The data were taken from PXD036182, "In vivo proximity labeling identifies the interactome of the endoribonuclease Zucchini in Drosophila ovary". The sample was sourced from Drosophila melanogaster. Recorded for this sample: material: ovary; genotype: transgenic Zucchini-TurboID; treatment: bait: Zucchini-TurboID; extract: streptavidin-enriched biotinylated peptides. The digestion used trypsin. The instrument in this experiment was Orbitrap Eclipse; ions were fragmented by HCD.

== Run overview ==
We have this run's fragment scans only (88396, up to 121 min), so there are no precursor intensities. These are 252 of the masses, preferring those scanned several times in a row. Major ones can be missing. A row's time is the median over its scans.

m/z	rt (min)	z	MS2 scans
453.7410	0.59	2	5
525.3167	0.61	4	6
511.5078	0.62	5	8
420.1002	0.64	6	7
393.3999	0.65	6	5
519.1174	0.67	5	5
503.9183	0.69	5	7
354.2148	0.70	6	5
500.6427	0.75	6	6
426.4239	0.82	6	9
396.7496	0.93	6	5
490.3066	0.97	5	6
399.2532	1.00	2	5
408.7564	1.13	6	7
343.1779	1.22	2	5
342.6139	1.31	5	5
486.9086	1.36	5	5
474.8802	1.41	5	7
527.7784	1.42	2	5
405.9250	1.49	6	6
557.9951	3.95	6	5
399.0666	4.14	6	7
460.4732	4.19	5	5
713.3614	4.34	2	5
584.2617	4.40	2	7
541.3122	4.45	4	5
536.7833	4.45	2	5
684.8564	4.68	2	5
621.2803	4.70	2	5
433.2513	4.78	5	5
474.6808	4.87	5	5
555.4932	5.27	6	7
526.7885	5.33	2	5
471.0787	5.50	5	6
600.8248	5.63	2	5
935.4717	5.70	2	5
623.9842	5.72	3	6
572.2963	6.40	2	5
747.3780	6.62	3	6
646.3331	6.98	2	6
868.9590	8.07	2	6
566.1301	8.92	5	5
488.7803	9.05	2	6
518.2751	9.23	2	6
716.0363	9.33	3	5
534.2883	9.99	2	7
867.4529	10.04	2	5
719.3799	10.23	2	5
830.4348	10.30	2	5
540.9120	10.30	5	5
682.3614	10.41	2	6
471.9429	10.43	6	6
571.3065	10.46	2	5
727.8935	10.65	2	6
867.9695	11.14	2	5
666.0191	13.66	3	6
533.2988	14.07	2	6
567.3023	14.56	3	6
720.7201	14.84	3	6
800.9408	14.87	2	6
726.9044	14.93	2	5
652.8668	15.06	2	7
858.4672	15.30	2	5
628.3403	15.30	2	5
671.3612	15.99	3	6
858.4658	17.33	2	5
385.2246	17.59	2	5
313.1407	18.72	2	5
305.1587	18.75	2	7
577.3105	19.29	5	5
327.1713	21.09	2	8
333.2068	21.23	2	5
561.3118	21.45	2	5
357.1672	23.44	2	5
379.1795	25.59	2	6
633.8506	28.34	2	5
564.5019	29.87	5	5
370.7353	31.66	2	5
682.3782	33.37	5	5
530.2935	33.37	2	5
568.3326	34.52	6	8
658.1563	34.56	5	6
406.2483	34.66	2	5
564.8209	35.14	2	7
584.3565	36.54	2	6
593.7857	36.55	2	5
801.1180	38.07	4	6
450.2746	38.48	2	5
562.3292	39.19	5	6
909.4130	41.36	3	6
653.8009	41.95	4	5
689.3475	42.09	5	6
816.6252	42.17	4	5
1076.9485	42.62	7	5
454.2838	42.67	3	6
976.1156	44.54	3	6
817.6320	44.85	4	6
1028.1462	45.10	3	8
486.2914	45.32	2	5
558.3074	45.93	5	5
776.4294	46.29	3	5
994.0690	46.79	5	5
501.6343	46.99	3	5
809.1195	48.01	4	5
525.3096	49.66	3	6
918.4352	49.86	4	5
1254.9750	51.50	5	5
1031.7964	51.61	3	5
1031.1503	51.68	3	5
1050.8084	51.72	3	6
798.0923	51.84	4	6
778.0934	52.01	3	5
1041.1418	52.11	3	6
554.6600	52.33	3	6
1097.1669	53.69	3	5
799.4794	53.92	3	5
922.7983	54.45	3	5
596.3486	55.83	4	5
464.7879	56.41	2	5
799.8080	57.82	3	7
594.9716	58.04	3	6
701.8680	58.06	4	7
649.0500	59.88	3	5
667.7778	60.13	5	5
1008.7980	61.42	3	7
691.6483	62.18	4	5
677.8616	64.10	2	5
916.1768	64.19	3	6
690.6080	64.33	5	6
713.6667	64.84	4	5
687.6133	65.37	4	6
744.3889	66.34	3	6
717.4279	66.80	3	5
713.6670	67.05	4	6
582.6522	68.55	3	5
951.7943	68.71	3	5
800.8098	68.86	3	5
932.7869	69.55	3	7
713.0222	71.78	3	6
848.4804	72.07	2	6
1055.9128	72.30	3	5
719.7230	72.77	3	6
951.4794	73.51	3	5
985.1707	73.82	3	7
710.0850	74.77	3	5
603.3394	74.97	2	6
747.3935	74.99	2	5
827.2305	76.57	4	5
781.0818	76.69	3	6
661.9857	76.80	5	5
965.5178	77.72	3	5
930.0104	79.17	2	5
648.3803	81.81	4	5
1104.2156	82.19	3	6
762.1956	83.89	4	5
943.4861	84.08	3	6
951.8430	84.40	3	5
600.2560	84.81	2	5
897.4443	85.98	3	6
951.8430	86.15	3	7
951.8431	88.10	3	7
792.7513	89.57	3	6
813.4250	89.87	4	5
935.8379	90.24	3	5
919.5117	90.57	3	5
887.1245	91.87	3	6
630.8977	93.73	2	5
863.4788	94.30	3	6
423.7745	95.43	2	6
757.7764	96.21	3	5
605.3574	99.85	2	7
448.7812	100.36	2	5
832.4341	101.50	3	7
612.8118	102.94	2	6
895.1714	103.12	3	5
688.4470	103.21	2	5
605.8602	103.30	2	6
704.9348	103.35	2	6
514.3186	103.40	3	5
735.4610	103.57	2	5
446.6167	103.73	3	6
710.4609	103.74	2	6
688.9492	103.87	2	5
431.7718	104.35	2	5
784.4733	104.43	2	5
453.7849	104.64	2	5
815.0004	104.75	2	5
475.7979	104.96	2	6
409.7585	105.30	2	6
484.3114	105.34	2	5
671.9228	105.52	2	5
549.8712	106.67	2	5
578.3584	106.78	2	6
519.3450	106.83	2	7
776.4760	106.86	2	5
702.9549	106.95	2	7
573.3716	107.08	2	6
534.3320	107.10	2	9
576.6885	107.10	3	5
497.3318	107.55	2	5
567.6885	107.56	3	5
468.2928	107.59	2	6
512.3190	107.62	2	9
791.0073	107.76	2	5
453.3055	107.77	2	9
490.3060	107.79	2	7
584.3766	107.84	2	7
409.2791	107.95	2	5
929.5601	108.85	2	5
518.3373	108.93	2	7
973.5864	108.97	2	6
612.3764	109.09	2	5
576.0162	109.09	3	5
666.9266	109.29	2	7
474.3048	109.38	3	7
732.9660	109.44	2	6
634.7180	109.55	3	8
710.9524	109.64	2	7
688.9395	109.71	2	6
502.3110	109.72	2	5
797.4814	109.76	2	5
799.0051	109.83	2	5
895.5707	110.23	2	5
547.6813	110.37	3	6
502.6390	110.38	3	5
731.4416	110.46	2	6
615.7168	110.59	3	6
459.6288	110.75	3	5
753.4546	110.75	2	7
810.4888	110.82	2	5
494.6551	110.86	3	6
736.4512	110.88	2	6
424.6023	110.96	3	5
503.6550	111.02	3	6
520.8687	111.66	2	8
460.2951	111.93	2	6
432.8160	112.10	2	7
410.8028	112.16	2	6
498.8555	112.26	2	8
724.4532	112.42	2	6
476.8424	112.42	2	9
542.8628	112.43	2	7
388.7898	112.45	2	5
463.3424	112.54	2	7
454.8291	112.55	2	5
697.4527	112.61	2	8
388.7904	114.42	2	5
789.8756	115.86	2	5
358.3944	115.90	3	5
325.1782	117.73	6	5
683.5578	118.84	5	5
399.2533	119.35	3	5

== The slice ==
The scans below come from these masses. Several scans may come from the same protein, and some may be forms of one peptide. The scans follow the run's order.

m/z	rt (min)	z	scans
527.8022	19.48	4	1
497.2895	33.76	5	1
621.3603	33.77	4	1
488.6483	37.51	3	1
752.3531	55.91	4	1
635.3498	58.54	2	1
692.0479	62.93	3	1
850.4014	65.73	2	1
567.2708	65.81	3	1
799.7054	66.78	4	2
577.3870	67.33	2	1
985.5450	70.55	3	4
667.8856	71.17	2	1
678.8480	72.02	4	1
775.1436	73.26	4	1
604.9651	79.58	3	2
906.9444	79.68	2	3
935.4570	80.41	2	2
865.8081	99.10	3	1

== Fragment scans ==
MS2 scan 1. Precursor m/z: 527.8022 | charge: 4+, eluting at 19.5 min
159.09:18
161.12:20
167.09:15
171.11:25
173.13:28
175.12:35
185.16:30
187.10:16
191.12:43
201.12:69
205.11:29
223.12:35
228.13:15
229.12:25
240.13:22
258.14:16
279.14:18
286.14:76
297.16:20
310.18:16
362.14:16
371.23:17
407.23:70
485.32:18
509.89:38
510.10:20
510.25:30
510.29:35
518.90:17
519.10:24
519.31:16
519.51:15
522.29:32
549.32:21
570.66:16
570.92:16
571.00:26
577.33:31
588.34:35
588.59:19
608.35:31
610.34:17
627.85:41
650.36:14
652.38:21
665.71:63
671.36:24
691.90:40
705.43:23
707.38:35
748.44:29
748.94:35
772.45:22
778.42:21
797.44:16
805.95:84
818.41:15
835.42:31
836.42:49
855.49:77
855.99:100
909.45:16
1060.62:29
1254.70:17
Top candidate: IGDIVDIKGHGAVQKGLPYK, 0.99
Fragment assignments: y2 310.18 | y3 407.23 | y5 577.33 | y6 705.43 | y10 1060.62 | y12 1254.70 | y12++ 627.85 | y13++ 691.90 | y14++ 748.44 | y15++ 805.95 | y16++ 855.49 | y16+++ 570.66 | y17+++ 608.35 | y19+++ 665.71 | b2 171.11 | b3 286.14 | y15-NH3++ 797.44 | a3 258.14 | int GAV 228.13 | y16+++ isotope 571.00 | y14++ isotope 748.94 | y16++ isotope 855.99

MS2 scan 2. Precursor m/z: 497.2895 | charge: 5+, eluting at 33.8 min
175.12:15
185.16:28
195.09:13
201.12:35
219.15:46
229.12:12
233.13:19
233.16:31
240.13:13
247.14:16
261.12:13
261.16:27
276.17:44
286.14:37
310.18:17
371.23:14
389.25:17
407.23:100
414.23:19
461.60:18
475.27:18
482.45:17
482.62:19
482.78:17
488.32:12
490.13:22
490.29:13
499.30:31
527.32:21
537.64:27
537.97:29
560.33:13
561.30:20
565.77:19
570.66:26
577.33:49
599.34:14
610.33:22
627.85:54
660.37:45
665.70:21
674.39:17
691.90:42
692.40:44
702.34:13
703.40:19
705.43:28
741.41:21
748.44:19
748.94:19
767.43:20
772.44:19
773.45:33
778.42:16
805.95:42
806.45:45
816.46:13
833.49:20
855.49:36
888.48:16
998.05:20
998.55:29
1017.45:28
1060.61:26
Compared with scan 1, the neutral mass is about 374.23 Da heavier. Shared peaks include that scan's y10, y12++, y13++, y14++, y15++, y16++, y16+++ and y19+++. Moved by the same mass: scan 1's b3 to 660.37 (b6 here).
Top candidate: VFKIGDIVDIKGHGAVQKGLPYK, 0.99
Fragment assignments: y2 310.18 | y3 407.23 | y5 577.33 | y6 705.43 | y7 833.49 | y10 1060.61 | y11++ 599.34 | y12++ 627.85 | y13++ 691.90 | y13+++ 461.60 | y14++ 748.44 | y14+++ 499.30 | y15++ 805.95 | y15+++ 537.64 | y16++ 855.49 | y16+++ 570.66 | y19++ 998.05 | y19+++ 665.70 | y20+++ 703.40 | b2 247.14 | b4 488.32 | b6 660.37 | b7 773.45 | y7-NH3 816.46 | b15-NH3++ 767.43 | a2 219.15 | int GH 195.09 | int DI-CO 201.12 | int DI 229.12 | int PY-CO 233.13 | int PY 261.12 | int FK 276.17 | int IGD 286.14 | int FKI 389.25 | int KIGD 414.23 | y15+++ isotope 537.97 | y13++ isotope 692.40 | y14++ isotope 748.94 | y15++ isotope 806.45 | y19++ isotope 998.55

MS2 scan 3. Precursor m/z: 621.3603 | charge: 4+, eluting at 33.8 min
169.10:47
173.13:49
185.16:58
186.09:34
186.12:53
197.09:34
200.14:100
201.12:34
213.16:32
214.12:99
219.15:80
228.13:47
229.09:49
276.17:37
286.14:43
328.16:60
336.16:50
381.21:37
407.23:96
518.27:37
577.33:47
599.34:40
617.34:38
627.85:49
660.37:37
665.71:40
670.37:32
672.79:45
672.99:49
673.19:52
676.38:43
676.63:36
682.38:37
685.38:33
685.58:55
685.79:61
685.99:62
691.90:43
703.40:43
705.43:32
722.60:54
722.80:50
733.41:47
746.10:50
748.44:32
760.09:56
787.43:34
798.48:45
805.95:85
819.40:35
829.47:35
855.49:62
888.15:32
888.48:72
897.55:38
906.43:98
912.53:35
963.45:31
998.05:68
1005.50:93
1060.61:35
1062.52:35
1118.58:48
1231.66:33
The same neutral mass as scan 2, at another charge and at about the same time. The peaks in common include scan 2's y12++, y13++, y14++, y15++, y16++, y19++, y19+++ and y20+++.
Top candidate: VFKIGDIVDIKGHGAVQKGLPYK, 0.99
Fragment assignments: y3 407.23 | y5 577.33 | y6 705.43 | y10 1060.61 | y11++ 599.34 | y12++ 627.85 | y13++ 691.90 | y14++ 748.44 | y15++ 805.95 | y16++ 855.49 | y19++ 998.05 | y19+++ 665.71 | y20+++ 703.40 | y21+++ 746.10 | b6 660.37 | a2 219.15 | int GAV 228.13 | int IGD 286.14

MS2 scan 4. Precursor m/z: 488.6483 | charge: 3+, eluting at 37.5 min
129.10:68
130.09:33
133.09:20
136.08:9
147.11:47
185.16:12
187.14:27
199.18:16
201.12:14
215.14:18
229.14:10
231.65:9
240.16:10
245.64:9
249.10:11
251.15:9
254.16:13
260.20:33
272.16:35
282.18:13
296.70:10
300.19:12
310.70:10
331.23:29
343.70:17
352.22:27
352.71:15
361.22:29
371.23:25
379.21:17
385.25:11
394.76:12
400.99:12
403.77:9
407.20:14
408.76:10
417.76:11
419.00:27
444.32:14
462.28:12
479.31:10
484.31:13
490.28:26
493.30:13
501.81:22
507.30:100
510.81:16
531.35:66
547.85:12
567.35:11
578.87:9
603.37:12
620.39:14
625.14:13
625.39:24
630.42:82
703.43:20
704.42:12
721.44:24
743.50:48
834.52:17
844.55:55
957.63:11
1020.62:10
Top candidate: KLQHLTIVSLAIK, 0.99
Fragment assignments: y1 147.11 | y2 260.20 | y3 331.23 | y4 444.32 | y5 531.35 | y6 630.42 | y7 743.50 | y8 844.55 | y9 957.63 | y10++ 547.85 | b4 507.30 | b4++ 254.16 | b5 620.39 | b5++ 310.70 | b6 721.44 | b6++ 361.22 | b7 834.52 | b7++ 417.76 | b9 1020.62 | b9++ 510.81 | b10++ 567.35 | y1-H2O 129.10 | y1-NH3 130.09 | b4-NH3 490.28 | b4-NH3++ 245.64 | b6-H2O 703.43 | b6-H2O++ 352.22 | b6-NH3++ 352.71 | b7-H2O++ 408.76 | b9-H2O++ 501.81 | a4 479.31 | int LT-CO 187.14 | int SL 201.12 | int LT 215.14 | int HL 251.15 | int SLA 272.16 | int IVS-H2O 282.18 | int IVS 300.19 | int VSLA 371.23 | int LQH 379.21 | int SLAI 385.25

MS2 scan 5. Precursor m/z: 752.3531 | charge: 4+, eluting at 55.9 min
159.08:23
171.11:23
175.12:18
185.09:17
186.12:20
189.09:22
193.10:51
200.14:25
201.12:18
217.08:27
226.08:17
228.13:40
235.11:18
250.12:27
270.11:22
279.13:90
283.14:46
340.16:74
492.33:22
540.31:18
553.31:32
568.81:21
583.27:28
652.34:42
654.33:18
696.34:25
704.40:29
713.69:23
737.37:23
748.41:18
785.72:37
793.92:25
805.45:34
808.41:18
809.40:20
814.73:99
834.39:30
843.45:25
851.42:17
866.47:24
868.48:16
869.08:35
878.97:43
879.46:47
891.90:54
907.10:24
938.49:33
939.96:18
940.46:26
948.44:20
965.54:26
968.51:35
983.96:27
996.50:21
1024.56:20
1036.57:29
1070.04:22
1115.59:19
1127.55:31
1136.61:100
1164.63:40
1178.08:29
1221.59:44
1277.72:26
Top candidate: ASENYSTDFIYRLYSEEGKGLFTC[Carbamidomethyl]R, 0.99
Fragment assignments: y1 175.12 | y4 583.27 | y5 696.34 | y8 938.49 | y15++ 939.96 | y16++ 996.50 | y17++ 1070.04 | y17+++ 713.69 | y18++ 1127.55 | y19++ 1178.08 | y19+++ 785.72 | y20++ 1221.59 | y20+++ 814.73 | y21+++ 869.08 | y22+++ 907.10 | b2 159.08 | y5-NH3++ 340.16 | b3-H2O 270.11 | y15++ isotope 940.46

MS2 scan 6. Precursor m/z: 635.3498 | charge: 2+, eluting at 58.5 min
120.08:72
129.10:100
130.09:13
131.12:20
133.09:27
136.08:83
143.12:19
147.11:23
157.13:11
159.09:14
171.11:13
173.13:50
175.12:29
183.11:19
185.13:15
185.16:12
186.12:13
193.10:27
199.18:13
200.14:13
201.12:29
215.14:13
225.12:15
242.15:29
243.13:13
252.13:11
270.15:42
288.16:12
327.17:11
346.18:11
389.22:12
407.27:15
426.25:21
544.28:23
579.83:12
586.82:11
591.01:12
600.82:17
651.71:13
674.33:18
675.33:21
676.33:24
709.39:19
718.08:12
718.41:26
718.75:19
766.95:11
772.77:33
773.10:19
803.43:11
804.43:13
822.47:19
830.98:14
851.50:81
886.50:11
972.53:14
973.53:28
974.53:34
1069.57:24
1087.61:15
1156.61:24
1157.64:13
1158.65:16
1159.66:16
Top candidate: ISSMPTFVFLK, 0.99
Fragment assignments: y1 147.11 | y3 407.27 | y7 851.50 | y7++ 426.25 | y9 1069.57 | y10 1156.61 | b2 201.12 | b3 288.16 | y1-H2O 129.10 | y1-NH3 130.09 | b2-H2O 183.11 | b3-H2O 270.15 | a2 173.13 | int PTF 346.18 | Imm-F 120.08

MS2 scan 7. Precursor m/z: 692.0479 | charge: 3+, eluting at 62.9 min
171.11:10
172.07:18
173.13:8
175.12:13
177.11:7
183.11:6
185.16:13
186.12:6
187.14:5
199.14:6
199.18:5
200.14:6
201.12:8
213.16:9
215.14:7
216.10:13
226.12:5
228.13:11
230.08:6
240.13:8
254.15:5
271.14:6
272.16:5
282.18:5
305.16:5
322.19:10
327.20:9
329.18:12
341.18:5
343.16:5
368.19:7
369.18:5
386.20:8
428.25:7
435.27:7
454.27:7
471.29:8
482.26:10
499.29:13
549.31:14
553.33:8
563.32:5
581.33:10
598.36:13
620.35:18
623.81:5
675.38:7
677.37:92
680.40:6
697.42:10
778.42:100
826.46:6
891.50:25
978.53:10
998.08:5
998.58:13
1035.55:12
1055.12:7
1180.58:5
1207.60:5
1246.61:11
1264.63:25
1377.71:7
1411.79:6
Top candidate: GITNLVVIGGDGSLTGANLFR, 0.99
Fragment assignments: y1 175.12 | y2 322.19 | y3 435.27 | y4 549.31 | y5 620.35 | y6 677.37 | y7 778.42 | y8 891.50 | y9 978.53 | y10 1035.55 | y12 1207.60 | y13 1264.63 | y14 1377.71 | b2 171.11 | b3 272.16 | b4 386.20 | b5 499.29 | b6 598.36 | b7 697.42 | y2-NH3 305.16 | y13-H2O 1246.61 | y13-H2O++ 623.81 | b3-H2O 254.15 | b4-H2O 368.19 | b4-NH3 369.18 | b5-NH3 482.26 | b6-NH3 581.33 | b7-NH3 680.40 | a5 471.29 | int SL-CO 173.13 | int SL-H2O 183.11 | int LV-CO 185.16 | int IT-CO 187.14 | int VV 199.14 | int NL-CO 200.14 | int SL 201.12 | int LV 213.16 | int IT 215.14 | int TN 216.10 | int NL 228.13 | int GGD 230.08 | int NLV 327.20 | int ITN 329.18 | int IGGD 343.16 | int TNLV 428.25

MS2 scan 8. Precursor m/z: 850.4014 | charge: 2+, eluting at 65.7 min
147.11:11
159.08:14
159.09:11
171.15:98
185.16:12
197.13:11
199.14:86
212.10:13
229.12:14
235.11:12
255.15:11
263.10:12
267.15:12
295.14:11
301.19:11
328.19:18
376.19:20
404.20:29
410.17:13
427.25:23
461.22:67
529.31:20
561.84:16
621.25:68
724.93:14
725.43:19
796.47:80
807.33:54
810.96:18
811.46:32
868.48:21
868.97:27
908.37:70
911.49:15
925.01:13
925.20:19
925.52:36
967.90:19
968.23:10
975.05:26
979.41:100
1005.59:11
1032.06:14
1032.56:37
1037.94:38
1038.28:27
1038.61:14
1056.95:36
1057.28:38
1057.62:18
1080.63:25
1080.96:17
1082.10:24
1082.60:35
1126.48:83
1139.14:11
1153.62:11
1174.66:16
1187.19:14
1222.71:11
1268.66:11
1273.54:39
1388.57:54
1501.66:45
Top candidate: VVLDFFATWC[Carbamidomethyl]GPC[Carbamidomethyl]K, 0.99
Fragment assignments: y1 147.11 | y3 404.20 | y4 461.22 | y5 621.25 | y6 807.33 | y7 908.37 | y8 979.41 | y9 1126.48 | y10 1273.54 | y11 1388.57 | y12 1501.66 | b2 199.14 | b4 427.25 | a2 171.15 | int LD 229.12 | int DF-CO 235.11 | int DF 263.10 | int FF-CO 267.15 | int FF 295.14 | int VLD 328.19 | int LDF 376.19 | int DFF 410.17 | Imm-W 159.09

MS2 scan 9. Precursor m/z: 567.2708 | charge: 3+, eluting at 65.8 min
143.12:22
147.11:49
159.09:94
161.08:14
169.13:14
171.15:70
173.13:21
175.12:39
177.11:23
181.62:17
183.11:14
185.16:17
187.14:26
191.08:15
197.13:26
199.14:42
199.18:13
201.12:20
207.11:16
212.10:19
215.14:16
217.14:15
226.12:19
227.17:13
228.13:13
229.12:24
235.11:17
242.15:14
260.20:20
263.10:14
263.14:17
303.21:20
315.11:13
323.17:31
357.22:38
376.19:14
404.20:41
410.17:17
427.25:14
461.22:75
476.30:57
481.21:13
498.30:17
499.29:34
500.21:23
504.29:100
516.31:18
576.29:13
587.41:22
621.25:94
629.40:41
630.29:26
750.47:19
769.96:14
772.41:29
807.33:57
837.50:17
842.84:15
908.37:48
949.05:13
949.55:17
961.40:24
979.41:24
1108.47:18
Same neutral mass as scan 8, in a different charge state and at about the same time. Shared peaks include that scan's b4, y1, y3, y4, y5, y6, y7 and y8.
Top candidate: VVLDFFATWC[Carbamidomethyl]GPC[Carbamidomethyl]K, 0.99
Fragment assignments: y1 147.11 | y3 404.20 | y4 461.22 | y5 621.25 | y6 807.33 | y7 908.37 | y8 979.41 | b2 199.14 | b4 427.25 | y8-H2O 961.40 | y8-H2O++ 481.21 | y9-H2O 1108.47 | a2 171.15 | int C[Carbamidomethyl]GP 315.11 | int LDF 376.19 | int DFF 410.17 | Imm-W 159.09

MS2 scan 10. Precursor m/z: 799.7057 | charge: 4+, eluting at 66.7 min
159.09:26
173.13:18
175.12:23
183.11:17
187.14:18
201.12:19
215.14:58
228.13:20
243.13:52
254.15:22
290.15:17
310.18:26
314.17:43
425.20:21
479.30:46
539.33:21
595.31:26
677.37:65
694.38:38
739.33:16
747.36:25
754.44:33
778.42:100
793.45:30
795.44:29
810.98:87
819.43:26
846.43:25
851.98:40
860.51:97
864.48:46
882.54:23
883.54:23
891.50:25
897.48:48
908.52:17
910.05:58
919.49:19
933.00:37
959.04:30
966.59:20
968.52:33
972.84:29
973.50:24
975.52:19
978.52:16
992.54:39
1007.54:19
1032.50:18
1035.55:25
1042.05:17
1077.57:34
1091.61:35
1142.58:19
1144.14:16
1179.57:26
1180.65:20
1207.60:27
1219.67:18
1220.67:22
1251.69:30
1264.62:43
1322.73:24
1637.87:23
Compared with scan 7, this peptide measures about 1121.67 Da heavier. Shared peaks include scan 7's y1, y6, y7, y8, y10, y12 and y13.
Top candidate: LKAANNLIQRGITNLVVIGGDGSLTGANLFR, 0.90
Fragment assignments: y1 175.12 | y6 677.37 | y7 778.42 | y8 891.50 | y10 1035.55 | y12 1207.60 | y13 1264.62 | b14++ 754.44 | b15++ 810.98 | b16++ 860.51 | b17++ 910.05 | b23-H2O++ 1144.14 | b25-NH3++ 1251.69 | precursor-NH3++++ 795.44 | int IGG 228.13

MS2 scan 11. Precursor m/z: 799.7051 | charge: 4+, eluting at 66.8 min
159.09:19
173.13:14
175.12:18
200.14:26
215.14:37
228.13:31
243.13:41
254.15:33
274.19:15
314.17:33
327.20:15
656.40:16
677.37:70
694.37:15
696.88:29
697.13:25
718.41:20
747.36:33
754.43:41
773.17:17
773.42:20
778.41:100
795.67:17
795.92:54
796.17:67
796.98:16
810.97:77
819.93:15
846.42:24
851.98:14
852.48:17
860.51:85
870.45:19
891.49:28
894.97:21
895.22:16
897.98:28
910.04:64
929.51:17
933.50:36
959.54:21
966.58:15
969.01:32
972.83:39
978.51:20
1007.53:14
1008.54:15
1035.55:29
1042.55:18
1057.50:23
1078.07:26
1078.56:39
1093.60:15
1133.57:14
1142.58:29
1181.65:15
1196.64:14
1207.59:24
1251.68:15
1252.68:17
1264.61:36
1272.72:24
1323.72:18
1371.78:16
Same precursor as scan 10 and at about the same time. The peaks in common include scan 10's b17++, y1, y6, y7, y8, y10, y12 and y13.
Top candidate: LKAANNLIQRGITNLVVIGGDGSLTGANLFR, 0.90
Fragment assignments: y1 175.12 | y6 677.37 | y7 778.41 | y8 891.49 | y10 1035.55 | y12 1207.59 | y13 1264.61 | b14++ 754.43 | b15++ 810.97 | b16++ 860.51 | b17++ 910.04 | int IGG 228.13 | int NLV 327.20

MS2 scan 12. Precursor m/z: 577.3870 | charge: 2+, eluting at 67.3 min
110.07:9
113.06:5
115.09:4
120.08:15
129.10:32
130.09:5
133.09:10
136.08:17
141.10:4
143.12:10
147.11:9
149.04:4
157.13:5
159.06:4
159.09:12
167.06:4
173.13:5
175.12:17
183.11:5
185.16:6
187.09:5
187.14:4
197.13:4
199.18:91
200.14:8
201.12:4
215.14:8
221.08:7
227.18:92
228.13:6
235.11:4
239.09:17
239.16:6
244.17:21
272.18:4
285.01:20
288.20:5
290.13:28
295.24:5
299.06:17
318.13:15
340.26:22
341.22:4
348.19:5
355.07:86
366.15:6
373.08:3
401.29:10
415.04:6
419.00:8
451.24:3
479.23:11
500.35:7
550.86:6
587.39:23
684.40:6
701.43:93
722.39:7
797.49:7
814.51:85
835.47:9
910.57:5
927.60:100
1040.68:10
Top candidate: LLLLNSVLLR, 0.99
Fragment assignments: y1 175.12 | y2 288.20 | y3 401.29 | y4 500.35 | y5 587.39 | y6 701.43 | y7 814.51 | y8 927.60 | y9 1040.68 | b2 227.18 | b3 340.26 | y6-NH3 684.40 | y7-NH3 797.49 | y8-NH3 910.57 | a2 199.18 | int LN-CO 200.14 | int LN 228.13 | int LLN 341.22

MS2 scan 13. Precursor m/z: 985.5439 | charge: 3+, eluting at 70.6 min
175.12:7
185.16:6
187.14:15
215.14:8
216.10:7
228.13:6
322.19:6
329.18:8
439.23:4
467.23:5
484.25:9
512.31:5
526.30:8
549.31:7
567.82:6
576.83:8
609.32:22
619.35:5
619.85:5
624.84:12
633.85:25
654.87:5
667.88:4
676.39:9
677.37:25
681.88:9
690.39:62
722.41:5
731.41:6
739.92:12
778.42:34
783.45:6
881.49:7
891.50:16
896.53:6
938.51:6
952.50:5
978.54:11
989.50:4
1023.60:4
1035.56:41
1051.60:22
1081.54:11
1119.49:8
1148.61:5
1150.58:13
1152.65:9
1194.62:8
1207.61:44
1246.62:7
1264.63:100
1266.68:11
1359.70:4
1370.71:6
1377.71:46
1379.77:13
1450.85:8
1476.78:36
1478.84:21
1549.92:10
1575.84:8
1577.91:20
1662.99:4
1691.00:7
Relative to scan 11, the neutral mass is about 241.18 Da lighter. The peaks in common include that scan's y1, y6, y7, y8, y10, y12 and y13. Shifted by that mass, divided by the ion's charge: scan 11's b14++ to 633.85 (b12++ here), b15++ to 690.39 (b13++ here), b16++ to 739.92 (b14++ here).
Top candidate: AANNLIQRGITNLVVIGGDGSLTGANLFR, 0.99
Fragment assignments: y1 175.12 | y2 322.19 | y4 549.31 | y6 677.37 | y7 778.42 | y8 891.50 | y9 978.54 | y10 1035.56 | y11 1150.58 | y12 1207.61 | y13 1264.63 | y14 1377.71 | y15 1476.78 | y16 1575.84 | b5 484.25 | b8 881.49 | b9 938.51 | b10 1051.60 | b10++ 526.30 | b11 1152.65 | b11++ 576.83 | b12 1266.68 | b12++ 633.85 | b13 1379.77 | b13++ 690.39 | b14 1478.84 | b14++ 739.92 | b15 1577.91 | b16 1691.00 | y13-H2O 1246.62 | y14-H2O 1359.70 | b5-NH3 467.23 | b11-H2O++ 567.82 | b12-H2O++ 624.84 | b13-NH3++ 681.88 | b14-NH3++ 731.41 | a10 1023.60 | a14 1450.85 | a15 1549.92 | a16 1662.99 | int IT-CO 187.14 | int IT 215.14 | int TN 216.10 | int NL 228.13 | int ITN 329.18

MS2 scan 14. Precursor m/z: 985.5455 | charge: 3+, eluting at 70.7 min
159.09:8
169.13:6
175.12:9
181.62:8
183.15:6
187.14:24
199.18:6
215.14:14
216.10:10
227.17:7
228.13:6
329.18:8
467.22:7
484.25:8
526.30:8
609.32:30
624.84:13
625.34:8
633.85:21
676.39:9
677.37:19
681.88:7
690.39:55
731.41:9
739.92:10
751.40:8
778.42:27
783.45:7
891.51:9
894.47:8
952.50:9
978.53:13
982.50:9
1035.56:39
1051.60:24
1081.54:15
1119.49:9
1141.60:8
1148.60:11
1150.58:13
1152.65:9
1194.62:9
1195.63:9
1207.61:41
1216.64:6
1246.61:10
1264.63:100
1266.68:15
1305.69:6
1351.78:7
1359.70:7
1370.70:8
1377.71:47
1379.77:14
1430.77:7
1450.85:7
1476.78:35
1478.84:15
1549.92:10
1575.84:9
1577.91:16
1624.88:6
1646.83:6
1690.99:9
The same precursor as scan 13 and at about the same time. Shared peaks include scan 13's y9, y10, y11, y12, y13, y14, y15 and y16.
Top candidate: AANNLIQRGITNLVVIGGDGSLTGANLFR, 0.99
Fragment assignments: y1 175.12 | y6 677.37 | y7 778.42 | y8 891.51 | y9 978.53 | y10 1035.56 | y11 1150.58 | y12 1207.61 | y13 1264.63 | y14 1377.71 | y15 1476.78 | y16 1575.84 | b5 484.25 | b10 1051.60 | b10++ 526.30 | b11 1152.65 | b12 1266.68 | b12++ 633.85 | b13 1379.77 | b13++ 690.39 | b14 1478.84 | b14++ 739.92 | b15 1577.91 | b16 1690.99 | y13-H2O 1246.61 | y14-H2O 1359.70 | b5-NH3 467.22 | b12-H2O++ 624.84 | b12-NH3++ 625.34 | b13-NH3++ 681.88 | b14-NH3++ 731.41 | a13 1351.78 | a14 1450.85 | a15 1549.92 | int IT-CO 187.14 | int LI-CO 199.18 | int IT 215.14 | int TN 216.10 | int LI 227.17 | int NL 228.13 | int ITN 329.18

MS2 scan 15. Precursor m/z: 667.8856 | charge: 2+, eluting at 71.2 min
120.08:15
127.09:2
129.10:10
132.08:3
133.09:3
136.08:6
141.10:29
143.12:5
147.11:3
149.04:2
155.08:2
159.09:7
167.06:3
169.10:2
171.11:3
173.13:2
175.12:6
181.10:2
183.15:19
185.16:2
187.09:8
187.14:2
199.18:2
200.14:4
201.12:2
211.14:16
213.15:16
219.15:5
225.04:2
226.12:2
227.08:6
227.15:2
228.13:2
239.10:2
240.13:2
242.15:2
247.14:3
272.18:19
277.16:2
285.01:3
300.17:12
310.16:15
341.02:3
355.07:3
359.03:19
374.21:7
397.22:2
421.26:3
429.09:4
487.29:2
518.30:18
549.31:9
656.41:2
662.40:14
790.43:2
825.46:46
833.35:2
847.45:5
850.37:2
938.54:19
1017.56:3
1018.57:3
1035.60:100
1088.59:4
Top candidate: IWPLYLQFVR, 0.99
Fragment assignments: y1 175.12 | y3 421.26 | y4 549.31 | y5 662.40 | y6 825.46 | y7 938.54 | y8 1035.60 | y8++ 518.30 | b2 300.17 | b3 397.22 | y8-NH3 1018.57 | a2 272.18 | int PL-CO 183.15 | int PL 211.14 | int FV-CO 219.15 | int LQ 242.15 | int FV 247.14 | int LY 277.16 | int PLY 374.21 | int PLYL 487.29 | Imm-F 120.08 | Imm-Y 136.08 | Imm-W 159.09

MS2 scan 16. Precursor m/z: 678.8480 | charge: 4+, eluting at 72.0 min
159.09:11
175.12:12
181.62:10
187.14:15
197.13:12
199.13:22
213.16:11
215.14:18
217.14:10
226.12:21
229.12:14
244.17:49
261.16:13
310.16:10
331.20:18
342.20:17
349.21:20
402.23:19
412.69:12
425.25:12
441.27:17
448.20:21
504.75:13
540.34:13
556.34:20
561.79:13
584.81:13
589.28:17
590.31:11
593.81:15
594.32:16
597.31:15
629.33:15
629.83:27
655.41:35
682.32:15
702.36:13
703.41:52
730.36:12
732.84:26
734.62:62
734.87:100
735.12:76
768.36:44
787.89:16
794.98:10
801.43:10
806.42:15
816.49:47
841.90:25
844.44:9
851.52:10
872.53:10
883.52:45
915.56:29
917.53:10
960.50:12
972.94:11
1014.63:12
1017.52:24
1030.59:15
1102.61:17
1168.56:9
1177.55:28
Top candidate: ASGKLVVLDFFATWC[Carbamidomethyl]GPC[Carbamidomethyl]KMISPK, 0.99
Fragment assignments: y2 244.17 | y3 331.20 | y8 960.50 | y9 1017.52 | y10 1177.55 | y10++ 589.28 | y11++ 682.32 | y12++ 732.84 | y13++ 768.36 | y14++ 841.90 | y16++ 972.94 | b6 556.34 | b7 655.41 | b9 883.52 | b10 1030.59 | Imm-W 159.09

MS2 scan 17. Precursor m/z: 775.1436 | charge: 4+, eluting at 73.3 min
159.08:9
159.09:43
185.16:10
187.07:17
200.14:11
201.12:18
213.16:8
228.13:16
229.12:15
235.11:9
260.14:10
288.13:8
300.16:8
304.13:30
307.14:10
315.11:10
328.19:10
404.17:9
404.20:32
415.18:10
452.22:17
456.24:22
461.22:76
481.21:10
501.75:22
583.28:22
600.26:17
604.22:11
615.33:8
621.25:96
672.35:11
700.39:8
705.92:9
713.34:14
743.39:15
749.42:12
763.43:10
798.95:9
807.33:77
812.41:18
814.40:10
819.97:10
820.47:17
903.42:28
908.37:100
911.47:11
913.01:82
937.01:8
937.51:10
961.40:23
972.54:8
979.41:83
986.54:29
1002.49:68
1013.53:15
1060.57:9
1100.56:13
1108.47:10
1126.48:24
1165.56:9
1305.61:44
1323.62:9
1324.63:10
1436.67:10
Relative to scan 9, this peptide measures about 1397.75 Da heavier. Recurring here: scan 9's y3, y4, y5, y6, y7 and y8.
Top candidate: ADLDGQLTKASGKLVVLDFFATWC[Carbamidomethyl]GPC[Carbamidomethyl]K, 0.99
Fragment assignments: y2 307.14 | y3 404.20 | y4 461.22 | y5 621.25 | y6 807.33 | y6++ 404.17 | y7 908.37 | y8 979.41 | y9 1126.48 | b2 187.07 | b3 300.16 | b4 415.18 | b6 600.26 | b7 713.34 | b8 814.40 | b10 1013.53 | b11 1100.56 | b15++ 749.42 | b16++ 798.95 | b18++ 913.01 | b19++ 986.54 | y5-NH3 604.22 | y8-H2O 961.40 | y8-H2O++ 481.21 | y9-H2O 1108.47 | a2 159.08 | int LV-CO 185.16 | int KA 200.14 | int DL-CO 201.12 | int LV 213.16 | int DL 229.12 | int TW-CO 260.14 | int TW 288.13 | int C[Carbamidomethyl]GP 315.11 | int VLD 328.19 | Imm-W 159.09

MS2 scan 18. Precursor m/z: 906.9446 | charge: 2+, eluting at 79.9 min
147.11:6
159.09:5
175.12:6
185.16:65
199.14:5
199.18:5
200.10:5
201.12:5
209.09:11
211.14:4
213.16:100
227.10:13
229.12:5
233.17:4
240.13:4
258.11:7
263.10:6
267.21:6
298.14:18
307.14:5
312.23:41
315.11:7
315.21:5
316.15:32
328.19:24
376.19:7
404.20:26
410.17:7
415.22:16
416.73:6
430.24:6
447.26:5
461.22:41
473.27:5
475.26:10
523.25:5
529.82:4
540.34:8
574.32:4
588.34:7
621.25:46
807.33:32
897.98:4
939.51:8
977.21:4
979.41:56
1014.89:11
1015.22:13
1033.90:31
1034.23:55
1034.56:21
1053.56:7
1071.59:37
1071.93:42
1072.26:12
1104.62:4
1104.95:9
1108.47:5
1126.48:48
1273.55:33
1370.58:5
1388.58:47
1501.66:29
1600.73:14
Compared with scan 9, this peptide measures about 113.08 Da heavier. Shared peaks include that scan's y1, y3, y4, y5, y6 and y8. Moved by the same mass: scan 9's b2 to 312.23 (b3 here), b4 to 540.34 (b5 here).
Top candidate: LVVLDFFATWC[Carbamidomethyl]GPC[Carbamidomethyl]K, 0.99
Fragment assignments: y1 147.11 | y2 307.14 | y3 404.20 | y4 461.22 | y5 621.25 | y6 807.33 | y8 979.41 | y9 1126.48 | y10 1273.55 | y11 1388.58 | y12 1501.66 | y13 1600.73 | b2 213.16 | b3 312.23 | b5 540.34 | y9-H2O 1108.47 | a2 185.16 | int VV 199.14 | int LD-CO 201.12 | int LD 229.12 | int DF 263.10 | int C[Carbamidomethyl]GP 315.11 | int VLD 328.19 | int LDF 376.19 | int DFF 410.17 | int VLDF 475.26 | int LDFF 523.25 | Imm-W 159.09

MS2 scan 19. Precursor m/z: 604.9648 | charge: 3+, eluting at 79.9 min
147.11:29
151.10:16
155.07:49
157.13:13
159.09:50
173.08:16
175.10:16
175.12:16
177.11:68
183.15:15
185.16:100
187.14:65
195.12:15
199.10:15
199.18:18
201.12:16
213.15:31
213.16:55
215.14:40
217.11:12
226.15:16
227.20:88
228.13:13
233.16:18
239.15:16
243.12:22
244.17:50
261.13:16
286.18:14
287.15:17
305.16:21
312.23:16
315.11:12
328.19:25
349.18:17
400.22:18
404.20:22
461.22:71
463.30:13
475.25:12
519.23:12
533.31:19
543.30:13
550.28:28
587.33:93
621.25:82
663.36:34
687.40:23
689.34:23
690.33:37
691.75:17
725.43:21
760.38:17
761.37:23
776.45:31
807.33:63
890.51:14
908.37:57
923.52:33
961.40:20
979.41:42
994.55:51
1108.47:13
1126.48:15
The same neutral mass as scan 18, at another charge and at about the same time. The peaks in common include scan 18's b3, y1, y3, y4, y5, y6, y8 and y9.
Top candidate: LVVLDFFATWC[Carbamidomethyl]GPC[Carbamidomethyl]K, 0.95
Fragment assignments: y1 147.11 | y3 404.20 | y4 461.22 | y5 621.25 | y6 807.33 | y7 908.37 | y8 979.41 | y9 1126.48 | b2 213.16 | b3 312.23 | b6 687.40 | y8-H2O 961.40 | y9-H2O 1108.47 | a2 185.16 | int C[Carbamidomethyl]GP 315.11 | int VLD 328.19 | int VLDF 475.25 | Imm-W 159.09

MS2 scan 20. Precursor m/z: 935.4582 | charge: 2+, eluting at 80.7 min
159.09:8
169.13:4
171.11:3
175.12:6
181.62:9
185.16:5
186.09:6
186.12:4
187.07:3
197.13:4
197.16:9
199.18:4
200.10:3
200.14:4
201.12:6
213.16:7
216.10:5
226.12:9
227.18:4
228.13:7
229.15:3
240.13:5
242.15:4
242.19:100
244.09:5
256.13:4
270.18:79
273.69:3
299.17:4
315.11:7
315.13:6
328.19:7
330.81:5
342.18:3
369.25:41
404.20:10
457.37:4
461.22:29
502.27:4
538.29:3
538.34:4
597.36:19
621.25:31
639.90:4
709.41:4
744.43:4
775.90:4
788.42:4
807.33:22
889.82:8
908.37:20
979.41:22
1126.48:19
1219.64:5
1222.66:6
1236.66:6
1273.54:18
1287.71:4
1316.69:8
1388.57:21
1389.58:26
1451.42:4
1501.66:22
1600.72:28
Against scan 18, this peptide measures about 57.03 Da heavier. Shared peaks include that scan's y5, y6, y8, y9, y10, y11, y12 and y13. Moved by the same mass: scan 18's b2 to 270.18, b3 to 369.25, b5 to 597.36.
Top candidate: [Carbamidomethyl]-LVVLDFFATWC[Carbamidomethyl]GPC[Carbamidomethyl]K, 0.90
Fragment assignments: y3 404.20 | y4 461.22 | y5 621.25 | y6 807.33 | y7 908.37 | y8 979.41 | y9 1126.48 | y10 1273.54 | y11 1388.57 | y12 1501.66 | y13 1600.72 | b1 171.11 | b2 270.18 | b3 369.25 | b5 597.36 | b6 744.43 | a2 242.19 | int VL-CO 185.16 | int VL 213.16 | int C[Carbamidomethyl]GP 315.11 | int VLD 328.19 | Imm-W 159.09 | y11 isotope 1389.58

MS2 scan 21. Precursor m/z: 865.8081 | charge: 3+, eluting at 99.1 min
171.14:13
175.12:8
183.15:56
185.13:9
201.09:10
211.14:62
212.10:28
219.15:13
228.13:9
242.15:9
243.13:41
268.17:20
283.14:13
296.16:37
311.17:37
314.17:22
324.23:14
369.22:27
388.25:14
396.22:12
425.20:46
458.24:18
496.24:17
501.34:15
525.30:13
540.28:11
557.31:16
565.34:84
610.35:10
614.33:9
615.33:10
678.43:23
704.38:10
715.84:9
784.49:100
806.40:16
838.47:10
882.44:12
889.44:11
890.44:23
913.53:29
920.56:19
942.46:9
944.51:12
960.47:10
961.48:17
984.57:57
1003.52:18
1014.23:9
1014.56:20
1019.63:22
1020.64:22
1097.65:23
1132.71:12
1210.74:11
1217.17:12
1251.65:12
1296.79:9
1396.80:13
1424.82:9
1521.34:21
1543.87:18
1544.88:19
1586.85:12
Top candidate: [Gln->pyro-Glu]-QALEAPNVFVFGELLAEPSVLQLK, 0.99
Fragment assignments: y3 388.25 | y4 501.34 | y7 784.49 | y8 913.53 | y9 984.57 | y10 1097.65 | y11 1210.74 | y13 1396.80 | y14 1543.87 | b3 296.16 | b4 425.20 | b5 496.24 | b8 806.40 | a3 268.17 | int APN 283.14 | int PNV 311.17 | int ALE 314.17 | int PNVF 458.24 | int PSVLQ 525.30 | int PNVFV 557.31 | int PNVFVF 704.38 | y14 isotope 1544.88

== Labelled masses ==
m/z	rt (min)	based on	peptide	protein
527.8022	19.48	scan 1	IGDIVDIKGHGAVQKGLPYK	RpL21
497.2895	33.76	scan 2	VFKIGDIVDIKGHGAVQKGLPYK	RpL21
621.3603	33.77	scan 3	VFKIGDIVDIKGHGAVQKGLPYK	RpL21
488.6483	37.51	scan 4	KLQHLTIVSLAIK	CSN7
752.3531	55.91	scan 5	ASENYSTDFIYRLYSEEGKGLFTC[Carbamidomethyl]R	Pfk
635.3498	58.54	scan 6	ISSMPTFVFLK	Trx2
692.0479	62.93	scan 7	GITNLVVIGGDGSLTGANLFR	Pfk
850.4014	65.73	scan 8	VVLDFFATWC[Carbamidomethyl]GPC[Carbamidomethyl]K	Trx2
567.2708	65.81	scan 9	VVLDFFATWC[Carbamidomethyl]GPC[Carbamidomethyl]K	Trx2
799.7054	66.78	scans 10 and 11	LKAANNLIQRGITNLVVIGGDGSLTGANLFR	Pfk
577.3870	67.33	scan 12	LLLLNSVLLR	fand
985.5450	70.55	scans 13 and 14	AANNLIQRGITNLVVIGGDGSLTGANLFR	Pfk
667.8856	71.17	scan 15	IWPLYLQFVR	fand
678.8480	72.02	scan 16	ASGKLVVLDFFATWC[Carbamidomethyl]GPC[Carbamidomethyl]KMISPK	Trx2
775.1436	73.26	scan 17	ADLDGQLTKASGKLVVLDFFATWC[Carbamidomethyl]GPC[Carbamidomethyl]K	Trx2
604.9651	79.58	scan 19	LVVLDFFATWC[Carbamidomethyl]GPC[Carbamidomethyl]K	Trx2
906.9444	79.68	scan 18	LVVLDFFATWC[Carbamidomethyl]GPC[Carbamidomethyl]K	Trx2
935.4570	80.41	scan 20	[Carbamidomethyl]-LVVLDFFATWC[Carbamidomethyl]GPC[Carbamidomethyl]K	Trx2
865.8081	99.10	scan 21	[Gln->pyro-Glu]-QALEAPNVFVFGELLAEPSVLQLK	CSN7

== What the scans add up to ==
- Scans 1, 2 and 3: 2 peptides of Large ribosomal subunit protein eL21 (RpL21, Q9V9M7). These scans cover residues 33-55 of its 159 residues.
- Scans 4 and 21: 2 peptides of COP9 signalosome complex subunit 7 (CSN7, Q9V4S8). These scans cover residues 41-64 and 103-115 of its 278 residues.
- Scans 5, 7, 10, 11, 13 and 14: 4 peptides of ATP-dependent 6-phosphofructokinase (Pfk, P52034). These scans cover residues 101-131 and 640-664 of its 788 residues.
- Scans 6, 8, 9, 16, 17, 18, 19 and 20: 5 peptides of Thioredoxin-2 (Trx2, Q9V429). These scans cover residues 9-41 and 72-82 of its 106 residues.
- Scans 12 and 15: 2 peptides of Pre-mRNA-splicing factor syf1 homolog (fand, A1Z9G2). These scans cover residues 146-155 and 341-350 of its 883 residues.